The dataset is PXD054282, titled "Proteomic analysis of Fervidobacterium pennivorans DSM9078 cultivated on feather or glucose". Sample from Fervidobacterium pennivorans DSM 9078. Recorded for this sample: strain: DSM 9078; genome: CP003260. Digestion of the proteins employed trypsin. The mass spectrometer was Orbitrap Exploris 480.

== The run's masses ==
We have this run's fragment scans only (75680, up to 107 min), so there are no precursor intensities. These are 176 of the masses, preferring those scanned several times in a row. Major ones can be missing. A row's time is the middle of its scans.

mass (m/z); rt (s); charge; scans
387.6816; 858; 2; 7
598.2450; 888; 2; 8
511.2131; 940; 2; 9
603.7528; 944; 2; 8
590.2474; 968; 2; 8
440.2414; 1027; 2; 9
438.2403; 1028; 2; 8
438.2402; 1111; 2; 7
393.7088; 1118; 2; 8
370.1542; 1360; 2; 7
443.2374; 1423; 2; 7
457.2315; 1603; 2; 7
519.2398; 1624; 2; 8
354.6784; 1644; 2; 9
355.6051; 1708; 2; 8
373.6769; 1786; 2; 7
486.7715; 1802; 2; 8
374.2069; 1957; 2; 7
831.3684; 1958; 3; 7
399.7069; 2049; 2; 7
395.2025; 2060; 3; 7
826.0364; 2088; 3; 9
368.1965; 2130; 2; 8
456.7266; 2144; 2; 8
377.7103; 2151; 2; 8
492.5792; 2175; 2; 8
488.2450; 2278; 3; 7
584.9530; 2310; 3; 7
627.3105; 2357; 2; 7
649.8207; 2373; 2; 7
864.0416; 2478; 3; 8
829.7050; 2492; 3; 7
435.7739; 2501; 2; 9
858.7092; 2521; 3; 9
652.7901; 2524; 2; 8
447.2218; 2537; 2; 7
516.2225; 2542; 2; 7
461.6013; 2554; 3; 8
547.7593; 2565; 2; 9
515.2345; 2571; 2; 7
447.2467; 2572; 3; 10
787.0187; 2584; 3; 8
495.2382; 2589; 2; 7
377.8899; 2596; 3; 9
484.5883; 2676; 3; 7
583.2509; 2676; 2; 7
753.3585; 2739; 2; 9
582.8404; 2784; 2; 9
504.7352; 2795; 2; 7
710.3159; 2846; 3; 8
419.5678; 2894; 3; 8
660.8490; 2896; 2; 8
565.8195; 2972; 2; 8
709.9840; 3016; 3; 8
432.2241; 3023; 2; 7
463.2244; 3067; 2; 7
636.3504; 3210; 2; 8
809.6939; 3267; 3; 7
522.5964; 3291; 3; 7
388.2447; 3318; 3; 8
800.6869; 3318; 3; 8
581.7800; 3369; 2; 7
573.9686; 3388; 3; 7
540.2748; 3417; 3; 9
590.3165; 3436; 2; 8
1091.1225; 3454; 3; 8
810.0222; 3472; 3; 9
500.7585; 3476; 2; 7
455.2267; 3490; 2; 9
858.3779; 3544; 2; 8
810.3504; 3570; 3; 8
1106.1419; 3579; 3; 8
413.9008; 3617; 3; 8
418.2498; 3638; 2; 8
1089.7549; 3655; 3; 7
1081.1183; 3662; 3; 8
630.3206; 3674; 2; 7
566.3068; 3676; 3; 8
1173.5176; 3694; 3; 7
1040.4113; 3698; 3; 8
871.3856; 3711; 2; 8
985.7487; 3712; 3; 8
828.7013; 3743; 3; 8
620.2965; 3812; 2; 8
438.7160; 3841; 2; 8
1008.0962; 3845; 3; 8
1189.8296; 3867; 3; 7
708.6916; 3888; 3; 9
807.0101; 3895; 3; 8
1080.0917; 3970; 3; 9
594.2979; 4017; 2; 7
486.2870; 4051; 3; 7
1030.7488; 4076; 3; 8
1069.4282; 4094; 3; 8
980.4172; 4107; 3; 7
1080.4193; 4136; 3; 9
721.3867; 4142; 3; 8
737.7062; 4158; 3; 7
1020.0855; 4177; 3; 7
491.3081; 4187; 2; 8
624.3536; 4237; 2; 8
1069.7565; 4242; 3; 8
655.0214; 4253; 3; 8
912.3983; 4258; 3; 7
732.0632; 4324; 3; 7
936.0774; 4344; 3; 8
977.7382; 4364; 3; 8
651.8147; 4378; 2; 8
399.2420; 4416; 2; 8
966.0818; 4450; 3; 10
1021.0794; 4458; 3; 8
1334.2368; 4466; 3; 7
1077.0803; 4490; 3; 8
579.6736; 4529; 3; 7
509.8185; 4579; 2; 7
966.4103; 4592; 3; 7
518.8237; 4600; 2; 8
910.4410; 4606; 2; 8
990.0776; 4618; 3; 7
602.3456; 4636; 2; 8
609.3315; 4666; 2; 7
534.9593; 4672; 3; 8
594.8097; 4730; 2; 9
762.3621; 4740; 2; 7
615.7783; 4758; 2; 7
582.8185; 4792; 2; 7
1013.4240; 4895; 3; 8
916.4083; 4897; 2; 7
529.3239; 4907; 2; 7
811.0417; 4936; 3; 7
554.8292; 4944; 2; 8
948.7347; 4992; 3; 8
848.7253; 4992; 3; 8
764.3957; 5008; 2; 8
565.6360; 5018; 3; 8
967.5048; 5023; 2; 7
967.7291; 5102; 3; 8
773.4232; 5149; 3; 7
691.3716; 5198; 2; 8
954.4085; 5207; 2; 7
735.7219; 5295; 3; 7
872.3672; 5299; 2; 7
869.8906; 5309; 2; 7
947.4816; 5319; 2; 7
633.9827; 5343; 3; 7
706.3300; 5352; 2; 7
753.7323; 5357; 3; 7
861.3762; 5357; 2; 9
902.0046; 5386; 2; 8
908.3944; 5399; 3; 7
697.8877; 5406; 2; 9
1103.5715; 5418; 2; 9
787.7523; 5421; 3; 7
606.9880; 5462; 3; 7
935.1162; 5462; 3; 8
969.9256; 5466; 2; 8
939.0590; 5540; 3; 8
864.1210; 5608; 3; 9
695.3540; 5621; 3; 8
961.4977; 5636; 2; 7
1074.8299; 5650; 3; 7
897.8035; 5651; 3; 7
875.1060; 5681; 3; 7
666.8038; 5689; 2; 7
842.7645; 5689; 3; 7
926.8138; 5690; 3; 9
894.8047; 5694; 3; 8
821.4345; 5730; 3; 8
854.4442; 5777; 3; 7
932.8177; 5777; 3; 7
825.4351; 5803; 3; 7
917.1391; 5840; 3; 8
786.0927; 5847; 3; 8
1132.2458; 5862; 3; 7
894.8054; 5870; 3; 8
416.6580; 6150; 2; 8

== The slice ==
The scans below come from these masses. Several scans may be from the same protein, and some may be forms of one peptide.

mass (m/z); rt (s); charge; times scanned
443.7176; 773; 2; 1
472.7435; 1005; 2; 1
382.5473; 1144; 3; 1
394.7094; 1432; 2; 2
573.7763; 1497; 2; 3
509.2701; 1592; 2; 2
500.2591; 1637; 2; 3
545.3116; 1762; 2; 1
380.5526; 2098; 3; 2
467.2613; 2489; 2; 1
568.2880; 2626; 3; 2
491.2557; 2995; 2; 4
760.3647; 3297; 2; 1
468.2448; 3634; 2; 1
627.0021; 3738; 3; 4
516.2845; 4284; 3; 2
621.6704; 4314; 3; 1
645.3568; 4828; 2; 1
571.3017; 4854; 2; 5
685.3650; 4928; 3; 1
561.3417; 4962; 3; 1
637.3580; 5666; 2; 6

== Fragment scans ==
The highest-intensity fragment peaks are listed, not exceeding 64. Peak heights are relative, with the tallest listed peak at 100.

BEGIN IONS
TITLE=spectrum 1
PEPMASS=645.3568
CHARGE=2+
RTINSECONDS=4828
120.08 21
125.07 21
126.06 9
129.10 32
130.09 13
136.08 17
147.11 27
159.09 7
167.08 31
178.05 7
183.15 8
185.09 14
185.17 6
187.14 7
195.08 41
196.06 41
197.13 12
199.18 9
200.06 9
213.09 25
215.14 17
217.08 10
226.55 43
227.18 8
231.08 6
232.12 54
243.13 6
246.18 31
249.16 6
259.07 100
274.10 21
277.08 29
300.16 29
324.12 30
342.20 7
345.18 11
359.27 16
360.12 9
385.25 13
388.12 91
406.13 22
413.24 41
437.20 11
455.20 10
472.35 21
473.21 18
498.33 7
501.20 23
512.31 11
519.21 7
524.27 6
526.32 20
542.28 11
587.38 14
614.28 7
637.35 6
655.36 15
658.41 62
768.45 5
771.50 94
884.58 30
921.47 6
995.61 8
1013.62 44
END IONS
Likeliest peptide: EM[Oxidation]EIIADLIVK
Probability correct: 99%
Alternative assignments: none in contention
From: Serine hydroxymethyltransferase (glyA, H9UAC1)
Annotated peaks: 129.10 = y1-H2O | 130.09 = y1-NH3 | 147.11 = y1 | 199.18 = internal II-CO | 213.09 = b2-CH4SO | 215.14 = internal EI-CO | 227.18 = internal II | 243.13 = internal EI | 246.18 = y2 | 259.07 = b2-H2O | 277.08 = b2 | 300.16 = internal IAD | 342.20 = internal DLI | 359.27 = y3 | 388.12 = b3-H2O | 406.13 = b3 | 413.24 = internal IIAD | 472.35 = y4 | 501.20 = b4-H2O | 519.21 = b4 | 587.38 = y5 | 614.28 = b5-H2O | 658.41 = y6 | 771.50 = y7 | 884.58 = y8 | 995.61 = y9-H2O | 1013.62 = y9

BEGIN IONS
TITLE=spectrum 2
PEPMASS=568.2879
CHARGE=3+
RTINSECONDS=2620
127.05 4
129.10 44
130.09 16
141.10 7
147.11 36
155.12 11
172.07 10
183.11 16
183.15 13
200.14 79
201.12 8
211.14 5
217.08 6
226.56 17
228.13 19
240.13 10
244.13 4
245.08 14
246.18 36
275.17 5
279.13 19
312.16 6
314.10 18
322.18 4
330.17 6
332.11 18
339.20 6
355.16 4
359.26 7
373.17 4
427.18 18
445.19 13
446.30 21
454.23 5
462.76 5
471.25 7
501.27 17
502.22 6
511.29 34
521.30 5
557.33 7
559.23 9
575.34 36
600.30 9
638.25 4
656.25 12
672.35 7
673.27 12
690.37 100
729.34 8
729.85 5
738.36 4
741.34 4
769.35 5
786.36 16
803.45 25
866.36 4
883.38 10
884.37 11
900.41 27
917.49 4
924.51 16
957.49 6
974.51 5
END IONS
Likeliest peptide: NIKDEEGNIDESIVK
Probability correct: 99%
Alternative assignments: none in contention
From: Serine hydroxymethyltransferase (glyA, H9UAC1)
Annotated peaks: 129.10 = y1-H2O | 130.09 = y1-NH3 | 147.11 = y1 | 172.07 = internal GN | 183.11 = internal SI-H2O | 200.14 = a2 | 201.12 = internal SI | 217.08 = internal ES | 228.13 = b2 | 244.13 = internal KD | 245.08 = internal DE | 246.18 = y2 | 312.16 = internal ESI-H2O | 314.10 = internal DES-H2O | 330.17 = internal ESI | 332.11 = internal DES | 339.20 = b3-NH3 | 355.16 = internal KDE-H2O | 359.26 = y3 | 373.17 = internal KDE | 445.19 = internal IDES | 446.30 = y4 | 454.23 = b4-NH3 | 471.25 = b4 | 502.22 = internal KDEE | 557.33 = y5-H2O | 575.34 = y5 | 600.30 = b5 | 672.35 = y6-H2O | 690.37 = y6 | 729.34 = b6 | 729.85 = y13-NH3²⁺ | 738.36 = y13²⁺ | 786.36 = b7 | 803.45 = y7 | 883.38 = b8-NH3 | 900.41 = b8 | 917.49 = y8 | 957.49 = y9-NH3 | 974.51 = y9

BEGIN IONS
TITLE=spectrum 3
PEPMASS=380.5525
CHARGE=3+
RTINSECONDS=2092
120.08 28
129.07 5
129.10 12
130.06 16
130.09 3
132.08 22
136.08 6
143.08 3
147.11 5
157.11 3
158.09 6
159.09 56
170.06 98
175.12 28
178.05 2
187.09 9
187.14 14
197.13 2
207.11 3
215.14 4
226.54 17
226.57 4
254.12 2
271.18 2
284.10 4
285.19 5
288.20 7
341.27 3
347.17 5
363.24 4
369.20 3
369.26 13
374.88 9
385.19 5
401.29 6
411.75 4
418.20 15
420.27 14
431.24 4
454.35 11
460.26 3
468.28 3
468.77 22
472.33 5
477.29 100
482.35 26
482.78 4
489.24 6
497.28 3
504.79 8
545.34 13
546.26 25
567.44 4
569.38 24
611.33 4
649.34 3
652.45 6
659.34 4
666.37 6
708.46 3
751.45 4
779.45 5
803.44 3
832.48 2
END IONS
Likeliest peptide: WNNRPALLR
Probability correct: 99%
Alternative assignments: none in contention
From: HD superfamily hydrolase (Ferpe_1347, H9UD31)
Annotated peaks: 157.11 = y1-H2O | 158.09 = y1-NH3 | 159.09 = imm(W) | 175.12 = y1 | 271.18 = y2-NH3 | 284.10 = b2-NH3 | 285.19 = y5²⁺ | 288.20 = y2 | 363.24 = y6²⁺ | 374.88 = parent-NH3³⁺ | 385.19 = internal NNR | 401.29 = y3 | 411.75 = y7-NH3²⁺ | 420.27 = y7²⁺ | 468.77 = y8-NH3²⁺ | 472.33 = y4 | 477.29 = y8²⁺ | 569.38 = y5 | 708.46 = y6-NH3

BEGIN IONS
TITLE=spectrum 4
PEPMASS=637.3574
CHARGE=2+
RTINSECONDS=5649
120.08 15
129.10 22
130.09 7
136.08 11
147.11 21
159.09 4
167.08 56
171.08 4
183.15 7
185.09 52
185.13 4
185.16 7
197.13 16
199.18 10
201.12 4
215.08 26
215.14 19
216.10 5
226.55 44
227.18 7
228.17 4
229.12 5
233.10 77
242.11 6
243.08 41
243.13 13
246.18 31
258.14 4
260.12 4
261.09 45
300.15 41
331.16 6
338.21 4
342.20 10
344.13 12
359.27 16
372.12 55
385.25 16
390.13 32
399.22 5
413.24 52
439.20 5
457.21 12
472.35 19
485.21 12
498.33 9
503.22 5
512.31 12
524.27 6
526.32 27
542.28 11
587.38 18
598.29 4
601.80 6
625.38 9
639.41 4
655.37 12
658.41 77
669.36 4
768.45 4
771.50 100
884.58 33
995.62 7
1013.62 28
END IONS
Against scan 1, the neutral mass is about 16.00 Da lighter. Shared peaks include that scan's y2, y3, y4, y5, y6, y7, y8 and y9. Shifted by that mass: that scan's b2 to 261.09, b3 to 390.13, b4 to 503.22.
Likeliest peptide: EMEIIADLIVK
Probability correct: 99%
Alternative assignments: none in contention
From: Serine hydroxymethyltransferase (glyA, H9UAC1)
Annotated peaks: 129.10 = y1-H2O | 130.09 = y1-NH3 | 147.11 = y1 | 199.18 = internal II-CO | 201.12 = internal DL-CO | 215.14 = internal EI-CO | 227.18 = internal II | 228.17 = y2-H2O | 229.12 = internal DL | 233.10 = a2 | 243.08 = b2-H2O | 243.13 = internal EI | 246.18 = y2 | 261.09 = b2 | 300.15 = internal IAD | 342.20 = internal DLI | 359.27 = y3 | 372.12 = b3-H2O | 390.13 = b3 | 413.24 = internal IIAD | 472.35 = y4 | 485.21 = b4-H2O | 503.22 = b4 | 587.38 = y5 | 598.29 = b5-H2O | 658.41 = y6 | 771.50 = y7 | 884.58 = y8 | 995.62 = y9-H2O | 1013.62 = y9

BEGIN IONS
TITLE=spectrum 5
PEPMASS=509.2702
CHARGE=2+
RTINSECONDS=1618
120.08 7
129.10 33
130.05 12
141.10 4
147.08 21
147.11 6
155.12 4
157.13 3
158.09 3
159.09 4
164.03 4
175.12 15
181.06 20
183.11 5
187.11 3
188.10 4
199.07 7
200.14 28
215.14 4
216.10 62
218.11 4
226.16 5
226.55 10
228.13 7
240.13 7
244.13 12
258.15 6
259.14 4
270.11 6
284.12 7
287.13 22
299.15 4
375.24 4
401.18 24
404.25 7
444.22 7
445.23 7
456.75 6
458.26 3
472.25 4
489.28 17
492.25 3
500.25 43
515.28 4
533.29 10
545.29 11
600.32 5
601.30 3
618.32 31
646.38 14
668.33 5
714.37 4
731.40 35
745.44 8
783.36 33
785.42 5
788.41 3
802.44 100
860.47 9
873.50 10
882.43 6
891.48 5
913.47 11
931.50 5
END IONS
Likeliest peptide: SQALENSLR
Probability correct: 99%
Alternative assignments: none in contention
From: HD superfamily hydrolase (Ferpe_1347, H9UD31)
Annotated peaks: 158.09 = y1-NH3 | 175.12 = y1 | 188.10 = a2 | 199.07 = b2-NH3 | 216.10 = b2 | 259.14 = a3 | 270.11 = b3-NH3 | 287.13 = b3 | 375.24 = y3 | 456.75 = y8-H2O²⁺ | 472.25 = y4-NH3 | 489.28 = y4 | 618.32 = y5 | 731.40 = y6 | 785.42 = y7-NH3 | 802.44 = y7 | 913.47 = y8-NH3
Probable second peptide in the scan: REDVPADVIEKEK/3 at m/z 509.94, with 147.11 = y1 | 401.18 = b3 | 404.25 = y3 | 500.25 = b4 | 533.29 = y4 | 646.38 = y5 | 668.33 = b6 | 783.36 = b7 | 860.47 = y7 | 882.43 = b8 | 931.50 = y8

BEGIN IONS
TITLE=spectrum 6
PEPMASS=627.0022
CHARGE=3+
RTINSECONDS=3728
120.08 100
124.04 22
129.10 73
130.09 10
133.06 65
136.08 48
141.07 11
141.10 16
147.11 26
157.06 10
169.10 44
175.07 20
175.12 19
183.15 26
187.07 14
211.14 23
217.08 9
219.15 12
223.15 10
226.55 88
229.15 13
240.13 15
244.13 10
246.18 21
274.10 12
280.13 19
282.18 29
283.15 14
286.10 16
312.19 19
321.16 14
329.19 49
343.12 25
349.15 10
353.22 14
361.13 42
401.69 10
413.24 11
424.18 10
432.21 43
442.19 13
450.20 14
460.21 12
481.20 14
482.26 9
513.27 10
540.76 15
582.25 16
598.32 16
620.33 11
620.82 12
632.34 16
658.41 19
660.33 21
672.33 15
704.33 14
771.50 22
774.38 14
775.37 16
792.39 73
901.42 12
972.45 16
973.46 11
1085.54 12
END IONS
Relative to scan 1, this peptide measures about 589.29 Da heavier. The peaks in common include that scan's y1, y2, y6 and y7.
Likeliest peptide: GM[Oxidation]KEKEM[Oxidation]EIIADLIVK
Probability correct: 90%
Alternative assignments: none in contention
From: Serine hydroxymethyltransferase (glyA, H9UAC1)
Annotated peaks: 129.10 = y1-H2O | 130.09 = y1-NH3 | 141.07 = b2-CH4SO | 147.11 = y1 | 229.15 = y2-NH3 | 246.18 = y2 | 658.41 = y6 | 704.33 = b12²⁺ | 771.50 = y7

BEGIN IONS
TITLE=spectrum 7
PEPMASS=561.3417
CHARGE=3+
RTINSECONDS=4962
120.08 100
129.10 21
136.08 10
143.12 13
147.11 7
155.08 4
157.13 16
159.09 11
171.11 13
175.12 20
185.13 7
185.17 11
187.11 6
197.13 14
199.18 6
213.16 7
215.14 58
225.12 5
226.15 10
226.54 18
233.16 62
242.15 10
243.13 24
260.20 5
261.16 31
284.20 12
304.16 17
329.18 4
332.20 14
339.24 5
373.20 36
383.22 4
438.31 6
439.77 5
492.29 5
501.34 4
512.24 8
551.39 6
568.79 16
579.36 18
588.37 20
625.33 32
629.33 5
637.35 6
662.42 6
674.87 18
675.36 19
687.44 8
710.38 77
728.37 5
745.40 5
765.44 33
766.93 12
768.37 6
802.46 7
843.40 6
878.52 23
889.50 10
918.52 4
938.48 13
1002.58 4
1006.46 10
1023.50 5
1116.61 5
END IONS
Likeliest peptide: ELPKIVLSDVSLQLK
Probability correct: 99%
Alternative assignments: none in contention
From: HD superfamily hydrolase (Ferpe_1347, H9UD31)
Annotated peaks: 129.10 = y1-H2O | 147.11 = y1 | 215.14 = a2 | 225.12 = b2-H2O | 243.13 = b2 | 260.20 = y2 | 501.34 = y4 | 588.37 = y5 | 662.42 = b6-H2O | 687.44 = y6 | 802.46 = y7 | 889.50 = y8 | 1002.58 = y9

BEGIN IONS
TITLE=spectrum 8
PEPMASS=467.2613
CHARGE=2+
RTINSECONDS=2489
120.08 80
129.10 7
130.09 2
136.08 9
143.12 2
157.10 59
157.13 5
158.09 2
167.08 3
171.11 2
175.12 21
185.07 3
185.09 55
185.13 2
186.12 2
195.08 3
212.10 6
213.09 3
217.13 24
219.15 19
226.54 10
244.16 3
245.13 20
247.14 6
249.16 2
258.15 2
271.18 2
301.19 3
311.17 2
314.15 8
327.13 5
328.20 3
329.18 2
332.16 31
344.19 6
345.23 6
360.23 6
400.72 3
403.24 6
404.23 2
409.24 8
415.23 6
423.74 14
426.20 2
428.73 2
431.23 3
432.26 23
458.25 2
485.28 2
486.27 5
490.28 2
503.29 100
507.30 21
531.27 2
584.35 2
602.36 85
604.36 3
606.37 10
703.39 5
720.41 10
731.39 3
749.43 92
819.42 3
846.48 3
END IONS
Likeliest peptide: SPFVASGIR
Probability correct: 99%
Alternative assignments: none in contention
From: Serine hydroxymethyltransferase (glyA, H9UAC1)
Annotated peaks: 120.08 = imm(F) | 143.12 = internal VA-CO | 157.10 = a2 | 158.09 = y1-NH3 | 167.08 = b2-H2O | 171.11 = internal VA | 175.12 = y1 | 185.09 = b2 | 217.13 = internal PF-CO | 219.15 = internal FV-CO | 245.13 = internal PF | 247.14 = internal FV | 258.15 = internal VAS | 271.18 = y2-NH3 | 314.15 = b3-H2O | 328.20 = y3-NH3 | 329.18 = internal ASGI | 332.16 = b3 | 344.19 = internal PFV | 345.23 = y3 | 415.23 = y4-NH3 | 423.74 = y8²⁺ | 431.23 = b4 | 432.26 = y4 | 485.28 = y5-H2O | 486.27 = y5-NH3 | 503.29 = y5 | 584.35 = y6-H2O | 602.36 = y6 | 749.43 = y7 | 846.48 = y8

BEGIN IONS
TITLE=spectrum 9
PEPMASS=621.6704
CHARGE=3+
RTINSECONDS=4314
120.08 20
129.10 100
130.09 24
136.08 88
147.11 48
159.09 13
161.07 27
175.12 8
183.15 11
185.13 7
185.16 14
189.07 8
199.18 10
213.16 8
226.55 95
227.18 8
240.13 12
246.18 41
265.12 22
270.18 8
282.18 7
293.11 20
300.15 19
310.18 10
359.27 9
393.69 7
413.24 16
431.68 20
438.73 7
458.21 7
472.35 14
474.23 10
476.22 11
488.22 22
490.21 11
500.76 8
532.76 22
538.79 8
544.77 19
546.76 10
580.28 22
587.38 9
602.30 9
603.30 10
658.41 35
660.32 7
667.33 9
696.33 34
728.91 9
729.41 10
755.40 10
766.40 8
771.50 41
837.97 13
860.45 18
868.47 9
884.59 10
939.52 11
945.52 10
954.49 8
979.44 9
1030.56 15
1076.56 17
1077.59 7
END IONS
Compared with scan 6, this peptide measures about 16.00 Da lighter. Recurring here: that scan's y1, y2, y6 and y7. Moved by the same mass, divided by the ion's charge: scan 6's b12²⁺ to 696.33.
Likeliest peptide: GMKEKEM[Oxidation]EIIADLIVK
Probability correct: 99%
Alternative assignments: none in contention
From: Serine hydroxymethyltransferase (glyA, H9UAC1)
Annotated peaks: 129.10 = y1-H2O | 130.09 = y1-NH3 | 147.11 = y1 | 161.07 = a2 | 189.07 = b2 | 246.18 = y2 | 300.15 = internal IAD | 359.27 = y3 | 413.24 = internal IIAD | 472.35 = y4 | 490.21 = b8²⁺ | 546.76 = b9²⁺ | 587.38 = y5 | 603.30 = b10²⁺ | 658.41 = y6 | 696.33 = b12²⁺ | 771.50 = y7 | 837.97 = y14²⁺ | 884.59 = y8

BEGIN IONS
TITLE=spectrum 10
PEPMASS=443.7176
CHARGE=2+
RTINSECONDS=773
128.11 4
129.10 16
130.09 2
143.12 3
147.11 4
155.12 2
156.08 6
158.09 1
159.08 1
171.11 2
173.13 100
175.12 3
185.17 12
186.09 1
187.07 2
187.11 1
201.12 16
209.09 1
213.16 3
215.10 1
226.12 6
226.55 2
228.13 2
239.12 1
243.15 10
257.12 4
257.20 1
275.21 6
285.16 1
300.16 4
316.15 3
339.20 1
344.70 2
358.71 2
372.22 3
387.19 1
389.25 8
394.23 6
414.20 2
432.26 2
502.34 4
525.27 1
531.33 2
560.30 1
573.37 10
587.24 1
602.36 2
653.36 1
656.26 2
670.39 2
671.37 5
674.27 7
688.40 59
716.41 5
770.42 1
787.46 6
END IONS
Likeliest peptide: IVSGGTDTH
Probability correct: 65%
Alternative assignments: something unlisted - 35%
From: Serine hydroxymethyltransferase (glyA, H9UAC1), if the peptide is right
Annotated peaks: 156.08 = y1 | 185.17 = a2 | 213.16 = b2 | 239.12 = y2-H2O | 257.12 = y2 | 339.20 = b4-H2O | 587.24 = y6 | 656.26 = y7-H2O | 674.27 = y7

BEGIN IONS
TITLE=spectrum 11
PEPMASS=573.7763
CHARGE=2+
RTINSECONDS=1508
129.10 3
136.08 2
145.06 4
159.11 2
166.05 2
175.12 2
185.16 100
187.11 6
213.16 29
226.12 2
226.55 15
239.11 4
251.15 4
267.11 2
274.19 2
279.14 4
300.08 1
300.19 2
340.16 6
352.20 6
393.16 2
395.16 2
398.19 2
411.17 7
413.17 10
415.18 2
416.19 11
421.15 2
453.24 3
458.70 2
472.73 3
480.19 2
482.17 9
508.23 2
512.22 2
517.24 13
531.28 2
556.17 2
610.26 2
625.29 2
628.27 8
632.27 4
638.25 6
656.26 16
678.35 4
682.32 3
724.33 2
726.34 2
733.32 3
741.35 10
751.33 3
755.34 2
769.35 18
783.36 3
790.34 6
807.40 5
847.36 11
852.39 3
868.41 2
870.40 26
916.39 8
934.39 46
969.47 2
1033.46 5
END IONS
Likeliest peptide: IVSGGTDTHLM[Oxidation]
Probability correct: 99%
Alternative assignments: none in contention
From: Serine hydroxymethyltransferase (glyA, H9UAC1)
Annotated peaks: 145.06 = internal SG | 159.11 = internal VS-CO | 166.05 = y1 | 185.16 = a2 | 187.11 = internal VS | 213.16 = b2 | 239.11 = internal TH | 251.15 = internal HL | 279.14 = y2 | 300.19 = b3 | 352.20 = y3-CH4SO | 398.19 = y3-H2O | 415.18 = y8-H2O²⁺ | 416.19 = y3 | 453.24 = y4-CH4SO | 458.70 = y9-H2O²⁺ | 508.23 = y10-H2O²⁺ | 517.24 = y4 | 632.27 = y5 | 733.32 = y6 | 783.36 = y8-CH4SO | 790.34 = y7 | 847.36 = y8 | 868.41 = b9 | 870.40 = y9-CH4SO | 916.39 = y9-H2O | 934.39 = y9 | 969.47 = y10-CH4SO | 1033.46 = y10

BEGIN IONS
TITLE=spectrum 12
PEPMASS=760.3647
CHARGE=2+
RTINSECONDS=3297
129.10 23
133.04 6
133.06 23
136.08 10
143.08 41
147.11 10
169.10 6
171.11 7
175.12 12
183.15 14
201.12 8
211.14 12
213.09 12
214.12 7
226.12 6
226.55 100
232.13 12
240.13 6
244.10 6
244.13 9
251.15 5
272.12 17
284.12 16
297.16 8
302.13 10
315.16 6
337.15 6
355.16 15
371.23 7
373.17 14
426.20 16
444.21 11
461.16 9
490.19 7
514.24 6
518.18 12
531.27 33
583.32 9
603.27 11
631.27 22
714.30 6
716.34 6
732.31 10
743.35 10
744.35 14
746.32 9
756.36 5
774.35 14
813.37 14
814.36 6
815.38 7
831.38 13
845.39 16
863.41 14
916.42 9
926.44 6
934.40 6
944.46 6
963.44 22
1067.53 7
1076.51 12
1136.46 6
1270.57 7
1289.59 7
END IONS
Likeliest peptide: AAETALGYC[Carbamidomethyl]HITVN
Probability correct: 99%
Alternative assignments: none in contention
From: Serine hydroxymethyltransferase (glyA, H9UAC1)
Annotated peaks: 133.04 = imm(C(cam)) | 133.06 = y1 | 136.08 = imm(Y) | 143.08 = b2 | 214.12 = y2-H2O | 232.13 = y2 | 244.13 = a3 | 272.12 = b3 | 284.12 = internal AET-H2O | 302.13 = internal AET | 315.16 = y3-H2O | 355.16 = b4-H2O | 373.17 = b4 | 426.20 = b5-H2O | 444.21 = b5 | 461.16 = internal YC[Carbamidomethyl]H | 518.18 = internal GYC[Carbamidomethyl]H | 583.32 = y5 | 743.35 = y6 | 963.44 = y8 | 1076.51 = y9

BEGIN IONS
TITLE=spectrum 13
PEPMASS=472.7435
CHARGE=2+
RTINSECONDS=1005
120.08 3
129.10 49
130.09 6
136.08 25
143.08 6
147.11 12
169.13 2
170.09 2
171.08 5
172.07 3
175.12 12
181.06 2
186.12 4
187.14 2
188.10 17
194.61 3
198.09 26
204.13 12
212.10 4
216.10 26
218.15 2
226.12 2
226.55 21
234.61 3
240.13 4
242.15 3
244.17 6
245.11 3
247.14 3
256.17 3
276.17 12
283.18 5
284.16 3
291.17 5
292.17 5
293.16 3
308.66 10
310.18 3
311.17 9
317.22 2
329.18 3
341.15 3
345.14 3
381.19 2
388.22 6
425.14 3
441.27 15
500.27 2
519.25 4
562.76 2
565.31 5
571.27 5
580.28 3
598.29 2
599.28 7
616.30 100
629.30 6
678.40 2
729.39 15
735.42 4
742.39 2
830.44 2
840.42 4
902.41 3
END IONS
Likeliest peptide: NTIPNETR
Probability correct: 99%
Alternative assignments: none in contention
From: Serine hydroxymethyltransferase (glyA, H9UAC1)
Annotated peaks: 175.12 = y1 | 188.10 = a2 | 198.09 = b2-H2O | 212.10 = internal PN | 216.10 = b2 | 276.17 = y2 | 308.66 = y5²⁺ | 311.17 = b3-H2O | 329.18 = b3 | 341.15 = internal PNE | 519.25 = y4 | 598.29 = y5-H2O | 599.28 = y5-NH3 | 616.30 = y5 | 729.39 = y6 | 830.44 = y7
Probable second peptide in the scan: RVPM[Oxidation]ELGK/2 at m/z 473.26, with 147.11 = y1 | 204.13 = y2 | 317.22 = y3 | 500.27 = b4 | 629.30 = b5 | 742.39 = b6

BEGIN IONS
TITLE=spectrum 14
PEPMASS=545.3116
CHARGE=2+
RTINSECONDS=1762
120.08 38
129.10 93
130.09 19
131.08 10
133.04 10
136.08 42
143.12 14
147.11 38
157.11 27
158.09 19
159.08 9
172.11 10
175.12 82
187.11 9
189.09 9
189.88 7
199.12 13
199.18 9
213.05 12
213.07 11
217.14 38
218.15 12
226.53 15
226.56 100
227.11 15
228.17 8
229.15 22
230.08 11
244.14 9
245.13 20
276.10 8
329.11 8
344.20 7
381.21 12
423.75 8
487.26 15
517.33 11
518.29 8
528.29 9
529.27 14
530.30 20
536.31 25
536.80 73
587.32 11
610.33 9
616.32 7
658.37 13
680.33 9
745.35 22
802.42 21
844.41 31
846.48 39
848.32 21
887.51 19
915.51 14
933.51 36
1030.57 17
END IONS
Compared with scan 8, this peptide measures about 156.10 Da heavier. Recurring here: that scan's y1, y8 and y8²⁺. Shifted by that mass: scan 8's b4 to 587.32 (b5 here).
Likeliest peptide: RSPFVASGIR
Probability correct: 99%
Alternative assignments: none in contention
From: Serine hydroxymethyltransferase (glyA, H9UAC1)
Annotated peaks: 120.08 = imm(F) | 157.11 = y1-H2O | 158.09 = y1-NH3 | 175.12 = y1 | 227.11 = b2-NH3 | 244.14 = b2 | 344.20 = internal PFV | 423.75 = y8²⁺ | 536.31 = parent-H2O²⁺ | 536.80 = parent-NH3²⁺ | 587.32 = b5 | 658.37 = b6 | 802.42 = b8 | 846.48 = y8 | 887.51 = a9 | 915.51 = b9 | 933.51 = y9

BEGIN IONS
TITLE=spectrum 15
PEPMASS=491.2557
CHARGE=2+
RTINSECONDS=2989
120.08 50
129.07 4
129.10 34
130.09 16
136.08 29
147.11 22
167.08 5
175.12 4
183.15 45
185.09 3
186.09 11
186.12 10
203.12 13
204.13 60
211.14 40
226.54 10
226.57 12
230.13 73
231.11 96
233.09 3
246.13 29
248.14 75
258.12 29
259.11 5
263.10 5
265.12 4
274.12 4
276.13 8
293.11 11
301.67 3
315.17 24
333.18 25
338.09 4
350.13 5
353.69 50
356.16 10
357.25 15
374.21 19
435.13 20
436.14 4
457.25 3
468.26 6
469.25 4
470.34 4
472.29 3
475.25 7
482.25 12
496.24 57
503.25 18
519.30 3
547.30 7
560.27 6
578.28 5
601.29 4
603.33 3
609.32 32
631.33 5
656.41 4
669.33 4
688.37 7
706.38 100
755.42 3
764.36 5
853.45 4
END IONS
Likeliest peptide: QFPLYEGK
Probability correct: 99%
Alternative assignments: none in contention
From: Serine hydroxymethyltransferase (glyA, H9UAC1)
Annotated peaks: 120.08 = imm(F) | 129.10 = y1-H2O | 130.09 = y1-NH3 | 136.08 = imm(Y) | 147.11 = y1 | 183.15 = internal PL-CO | 186.12 = y2-H2O | 204.13 = y2 | 211.14 = internal PL | 248.14 = a2 | 258.12 = b2-H2O | 259.11 = b2-NH3 | 265.12 = internal YE-CO | 276.13 = b2 | 293.11 = internal YE | 315.17 = y3-H2O | 333.18 = y3 | 350.13 = internal YEG | 353.69 = y6²⁺ | 356.16 = b3-NH3 | 374.21 = internal PLY | 468.26 = b4-H2O | 482.25 = parent-H2O²⁺ | 496.24 = y4 | 503.25 = internal PLYE | 560.27 = internal PLYEG | 609.32 = y5 | 631.33 = b5-H2O | 688.37 = y6-H2O | 706.38 = y6 | 853.45 = y7

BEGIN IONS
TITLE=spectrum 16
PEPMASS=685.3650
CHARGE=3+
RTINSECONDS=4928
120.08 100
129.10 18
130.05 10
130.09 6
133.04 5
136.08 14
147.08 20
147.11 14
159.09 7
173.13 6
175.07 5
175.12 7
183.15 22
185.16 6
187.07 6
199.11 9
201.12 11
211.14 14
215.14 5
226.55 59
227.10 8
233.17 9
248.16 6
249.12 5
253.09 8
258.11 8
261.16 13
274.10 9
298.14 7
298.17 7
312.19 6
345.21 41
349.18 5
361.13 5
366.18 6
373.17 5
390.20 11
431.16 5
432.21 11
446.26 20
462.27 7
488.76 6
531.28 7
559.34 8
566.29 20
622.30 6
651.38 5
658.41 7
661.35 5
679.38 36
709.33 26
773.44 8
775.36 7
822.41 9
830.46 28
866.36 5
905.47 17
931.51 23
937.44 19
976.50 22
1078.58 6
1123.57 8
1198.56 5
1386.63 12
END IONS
Likeliest peptide: SILHDLPEAFTGDVITPTK
Probability correct: 99%
Alternative assignments: none in contention
From: HD superfamily hydrolase (Ferpe_1347, H9UD31)
Annotated peaks: 120.08 = imm(F) | 129.10 = y1-H2O | 130.09 = y1-NH3 | 147.11 = y1 | 173.13 = a2 | 183.15 = internal LP-CO | 199.11 = internal TP | 201.12 = b2 | 211.14 = internal LP | 215.14 = internal IT | 227.10 = internal PE | 248.16 = y2 | 249.12 = internal FT | 253.09 = internal HD | 274.10 = internal TGD | 298.14 = internal PEA | 312.19 = internal ITP | 345.21 = y3 | 366.18 = internal LHD | 373.17 = internal TGDV | 446.26 = y4 | 488.76 = b9²⁺ | 531.28 = y10-NH3²⁺ | 559.34 = y5 | 566.29 = b5 | 658.41 = y6 | 679.38 = b6 | 773.44 = y7 | 830.46 = y8 | 905.47 = b8 | 931.51 = y9 | 976.50 = b9 | 1078.58 = y10 | 1123.57 = b10

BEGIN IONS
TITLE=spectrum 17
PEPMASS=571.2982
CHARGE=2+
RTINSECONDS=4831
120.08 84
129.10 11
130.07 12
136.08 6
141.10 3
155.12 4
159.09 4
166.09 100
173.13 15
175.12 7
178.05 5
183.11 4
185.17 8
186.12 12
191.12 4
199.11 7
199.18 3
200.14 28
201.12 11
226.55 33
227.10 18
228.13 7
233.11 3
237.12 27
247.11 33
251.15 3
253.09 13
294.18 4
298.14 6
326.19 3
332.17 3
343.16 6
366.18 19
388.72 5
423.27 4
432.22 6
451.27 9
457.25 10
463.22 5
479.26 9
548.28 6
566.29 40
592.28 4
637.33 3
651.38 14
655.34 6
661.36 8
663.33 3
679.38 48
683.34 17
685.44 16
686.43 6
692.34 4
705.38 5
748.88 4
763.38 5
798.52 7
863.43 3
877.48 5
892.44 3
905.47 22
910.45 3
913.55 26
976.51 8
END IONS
Against scan 16, this peptide measures about 912.49 Da lighter. Shared peaks include scan 16's b2, b5, b6, b8 and b9. Shifted by that mass: scan 16's y10 to 166.09 (y1 here).
Likeliest peptide: SILHDLPEAF
Probability correct: 99%
Alternative assignments: none in contention
From: HD superfamily hydrolase (Ferpe_1347, H9UD31)
Annotated peaks: 120.08 = imm(F) | 166.09 = y1 | 173.13 = a2 | 183.11 = b2-H2O | 199.11 = internal PE-CO | 201.12 = b2 | 227.10 = internal PE | 237.12 = y2 | 251.15 = internal LH | 253.09 = internal HD | 298.14 = internal PEA | 366.18 = internal LHD | 388.72 = b7²⁺ | 423.27 = a4 | 451.27 = b4 | 463.22 = y4 | 548.28 = b5-H2O | 566.29 = b5 | 651.38 = a6 | 661.36 = b6-H2O | 679.38 = b6 | 877.48 = a8 | 905.47 = b8 | 976.51 = b9

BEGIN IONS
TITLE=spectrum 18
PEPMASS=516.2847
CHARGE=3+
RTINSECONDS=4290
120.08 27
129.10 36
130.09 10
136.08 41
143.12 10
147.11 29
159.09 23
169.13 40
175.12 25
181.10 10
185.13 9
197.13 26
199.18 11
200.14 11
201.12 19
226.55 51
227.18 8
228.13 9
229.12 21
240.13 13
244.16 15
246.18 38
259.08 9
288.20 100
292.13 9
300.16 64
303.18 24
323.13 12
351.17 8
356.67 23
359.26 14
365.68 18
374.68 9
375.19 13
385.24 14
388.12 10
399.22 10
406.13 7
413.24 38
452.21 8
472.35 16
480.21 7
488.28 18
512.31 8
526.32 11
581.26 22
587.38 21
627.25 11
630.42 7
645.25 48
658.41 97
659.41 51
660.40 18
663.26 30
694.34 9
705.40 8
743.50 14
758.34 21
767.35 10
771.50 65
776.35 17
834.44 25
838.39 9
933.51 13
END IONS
Compared with scan 1, the neutral mass is about 257.13 Da heavier. Shared peaks include that scan's y1, y2, y3, y4, y5, y6 and y7. Shifted by that mass: scan 1's b3 to 663.26 (b5 here), b4 to 776.35 (b6 here).
Likeliest peptide: EKEM[Oxidation]EIIADLIVK
Probability correct: 99%
Alternative assignments: none in contention
From: Serine hydroxymethyltransferase (glyA, H9UAC1)
Annotated peaks: 129.10 = y1-H2O | 130.09 = y1-NH3 | 147.11 = y1 | 240.13 = b2-H2O | 246.18 = y2 | 300.16 = internal IAD | 323.13 = b5-H2O²⁺ | 359.26 = y3 | 388.12 = internal EM[Oxidation]E-H2O | 406.13 = internal EM[Oxidation]E | 413.24 = internal IIAD | 472.35 = y4 | 587.38 = y5 | 645.25 = b5-H2O | 658.41 = y6 | 663.26 = b5 | 758.34 = b6-H2O | 771.50 = y7 | 776.35 = b6

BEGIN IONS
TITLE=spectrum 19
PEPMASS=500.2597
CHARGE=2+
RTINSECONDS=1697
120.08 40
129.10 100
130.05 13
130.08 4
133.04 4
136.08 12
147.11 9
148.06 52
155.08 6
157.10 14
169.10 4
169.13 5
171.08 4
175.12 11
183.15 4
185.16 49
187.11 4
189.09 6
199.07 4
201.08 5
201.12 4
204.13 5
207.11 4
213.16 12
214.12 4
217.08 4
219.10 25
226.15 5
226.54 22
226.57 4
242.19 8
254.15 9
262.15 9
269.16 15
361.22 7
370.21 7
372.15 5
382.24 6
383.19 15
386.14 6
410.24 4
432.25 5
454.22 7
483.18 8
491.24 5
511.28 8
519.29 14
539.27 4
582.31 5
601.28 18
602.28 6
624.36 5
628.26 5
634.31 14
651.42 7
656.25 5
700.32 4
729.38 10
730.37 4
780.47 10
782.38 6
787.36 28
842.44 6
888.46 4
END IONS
Against scan 11, this peptide measures about 147.03 Da lighter. Shared peaks include scan 11's b2. Moved by the same mass: that scan's y3 to 269.16 (y2 here), y4 to 370.21 (y3 here), y9 to 787.36 (y8 here).
Likeliest peptide: IVSGGTDTHL
Probability correct: 65%
Alternative assignments: something unlisted - 35%
From: Serine hydroxymethyltransferase (glyA, H9UAC1), if the peptide is right
Annotated peaks: 185.16 = a2 | 213.16 = b2 | 269.16 = y2 | 370.21 = y3 | 787.36 = y8

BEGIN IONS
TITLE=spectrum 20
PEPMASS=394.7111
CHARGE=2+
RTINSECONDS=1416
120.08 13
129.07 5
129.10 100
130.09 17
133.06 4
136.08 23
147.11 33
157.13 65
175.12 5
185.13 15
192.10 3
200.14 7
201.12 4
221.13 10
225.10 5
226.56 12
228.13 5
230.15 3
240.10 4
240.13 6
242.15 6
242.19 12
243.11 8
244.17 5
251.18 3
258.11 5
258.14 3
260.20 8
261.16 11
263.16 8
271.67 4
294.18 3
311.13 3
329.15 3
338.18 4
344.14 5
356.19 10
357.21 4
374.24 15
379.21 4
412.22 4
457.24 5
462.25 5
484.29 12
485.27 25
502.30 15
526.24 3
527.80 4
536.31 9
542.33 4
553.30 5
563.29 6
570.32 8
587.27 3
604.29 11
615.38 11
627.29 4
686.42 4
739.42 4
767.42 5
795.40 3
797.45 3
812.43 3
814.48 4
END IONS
Likeliest peptide: no reliable match

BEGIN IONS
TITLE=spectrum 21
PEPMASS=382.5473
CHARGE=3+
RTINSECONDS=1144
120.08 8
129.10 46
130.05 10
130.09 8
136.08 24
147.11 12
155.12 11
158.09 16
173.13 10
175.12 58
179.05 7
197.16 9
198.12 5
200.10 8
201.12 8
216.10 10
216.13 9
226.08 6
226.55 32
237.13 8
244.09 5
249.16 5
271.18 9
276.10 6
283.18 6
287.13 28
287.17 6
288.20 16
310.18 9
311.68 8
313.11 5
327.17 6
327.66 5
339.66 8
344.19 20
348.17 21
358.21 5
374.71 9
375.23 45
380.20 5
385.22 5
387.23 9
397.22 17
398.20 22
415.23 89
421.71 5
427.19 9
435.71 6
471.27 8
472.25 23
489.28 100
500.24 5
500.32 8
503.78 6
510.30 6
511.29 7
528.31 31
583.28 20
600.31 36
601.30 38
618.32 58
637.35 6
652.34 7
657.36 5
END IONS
Compared with scan 5, this peptide measures about 128.09 Da heavier. Shared peaks include scan 5's y1, y3, y4 and y5. Shifted by that mass: that scan's b2 to 344.19 (b3 here), b3 to 415.23 (b4 here).
Likeliest peptide: KSQALENSLR
Probability correct: 99%
Alternative assignments: none in contention
From: HD superfamily hydrolase (Ferpe_1347, H9UD31)
Annotated peaks: 158.09 = y1-NH3 | 173.13 = internal SL-CO | 175.12 = y1 | 198.12 = b2-H2O | 200.10 = internal QA | 201.12 = internal SL | 216.10 = internal SQ | 216.13 = b2 | 226.08 = internal EN-H2O | 244.09 = internal EN | 271.18 = y2-NH3 | 287.13 = internal SQA | 288.20 = y2 | 327.17 = b3-NH3 | 344.19 = b3 | 358.21 = y3-NH3 | 375.23 = y3 | 387.23 = a4 | 397.22 = b4-H2O | 398.20 = b4-NH3 | 415.23 = b4 | 471.27 = y4-H2O | 472.25 = y4-NH3 | 489.28 = y4 | 500.32 = a5 | 510.30 = b5-H2O | 511.29 = b5-NH3 | 528.31 = b5 | 600.31 = y5-H2O | 601.30 = y5-NH3 | 618.32 = y5 | 657.36 = b6

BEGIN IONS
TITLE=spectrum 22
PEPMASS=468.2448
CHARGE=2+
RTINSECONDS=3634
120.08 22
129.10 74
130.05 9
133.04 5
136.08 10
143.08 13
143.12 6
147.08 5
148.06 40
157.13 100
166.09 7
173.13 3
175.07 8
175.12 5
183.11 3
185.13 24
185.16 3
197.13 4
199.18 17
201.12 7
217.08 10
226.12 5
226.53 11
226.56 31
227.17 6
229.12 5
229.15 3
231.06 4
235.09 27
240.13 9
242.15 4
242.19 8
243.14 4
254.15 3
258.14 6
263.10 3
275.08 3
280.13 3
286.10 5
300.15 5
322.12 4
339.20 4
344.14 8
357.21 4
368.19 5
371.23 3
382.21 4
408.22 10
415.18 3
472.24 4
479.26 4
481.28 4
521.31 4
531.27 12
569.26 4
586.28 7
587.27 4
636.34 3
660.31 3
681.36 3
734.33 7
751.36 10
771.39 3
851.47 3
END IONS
Likeliest peptide: ALDDLKNF
Probability correct: 99%
Alternative assignments: none in contention
From: HD superfamily hydrolase (Ferpe_1347, H9UD31)
Annotated peaks: 120.08 = imm(F) | 157.13 = a2 | 166.09 = y1 | 185.13 = b2 | 263.10 = y2-NH3 | 280.13 = y2 | 300.15 = b3 | 344.14 = internal LDD | 357.21 = internal DLK | 408.22 = y3 | 415.18 = b4 | 472.24 = internal DDLK | 521.31 = y4 | 636.34 = y5 | 734.33 = y6-NH3 | 751.36 = y6

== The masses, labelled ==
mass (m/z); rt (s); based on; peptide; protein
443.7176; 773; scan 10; IVSGGTDTH (uncertain); glyA, if the peptide is right
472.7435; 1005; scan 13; NTIPNETR; glyA
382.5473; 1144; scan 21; KSQALENSLR; HD superfamily hydrolase (H9UD31)
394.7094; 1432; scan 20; unknown; -
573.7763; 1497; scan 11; IVSGGTDTHLM[Oxidation]; glyA
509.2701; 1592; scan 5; SQALENSLR; HD superfamily hydrolase (H9UD31)
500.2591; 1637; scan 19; IVSGGTDTHL (uncertain); glyA, if the peptide is right
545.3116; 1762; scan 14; RSPFVASGIR; glyA
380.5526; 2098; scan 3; WNNRPALLR; HD superfamily hydrolase (H9UD31)
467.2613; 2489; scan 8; SPFVASGIR; glyA
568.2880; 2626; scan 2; NIKDEEGNIDESIVK; glyA
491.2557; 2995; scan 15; QFPLYEGK; glyA
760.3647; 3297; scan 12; AAETALGYC[Carbamidomethyl]HITVN; glyA
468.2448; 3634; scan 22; ALDDLKNF; HD superfamily hydrolase (H9UD31)
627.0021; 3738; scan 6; GM[Oxidation]KEKEM[Oxidation]EIIADLIVK; glyA
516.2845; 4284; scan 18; EKEM[Oxidation]EIIADLIVK; glyA
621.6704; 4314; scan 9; GMKEKEM[Oxidation]EIIADLIVK; glyA
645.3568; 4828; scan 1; EM[Oxidation]EIIADLIVK; glyA
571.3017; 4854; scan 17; SILHDLPEAF; HD superfamily hydrolase (H9UD31)
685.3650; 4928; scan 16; SILHDLPEAFTGDVITPTK; HD superfamily hydrolase (H9UD31)
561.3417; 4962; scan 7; ELPKIVLSDVSLQLK; HD superfamily hydrolase (H9UD31)
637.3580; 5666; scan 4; EMEIIADLIVK; glyA

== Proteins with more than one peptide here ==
- Scans 1, 2, 4, 6, 8, 9, 11, 12, 13, 14, 15 and 18: 10 peptides of Serine hydroxymethyltransferase (glyA, H9UAC1). These scans cover residues 305-315, 328-341, 343-359, 369-384, 388-402 and 414-421 of its 425 residues. Scans 10 and 19 may belong here too.
- Scans 3, 5, 7, 16, 17, 21 and 22: 7 peptides of HD superfamily hydrolase (Ferpe_1347, H9UD31). These scans cover residues 19-27, 55-64, 70-84, 102-109 and 237-255 of its 361 residues.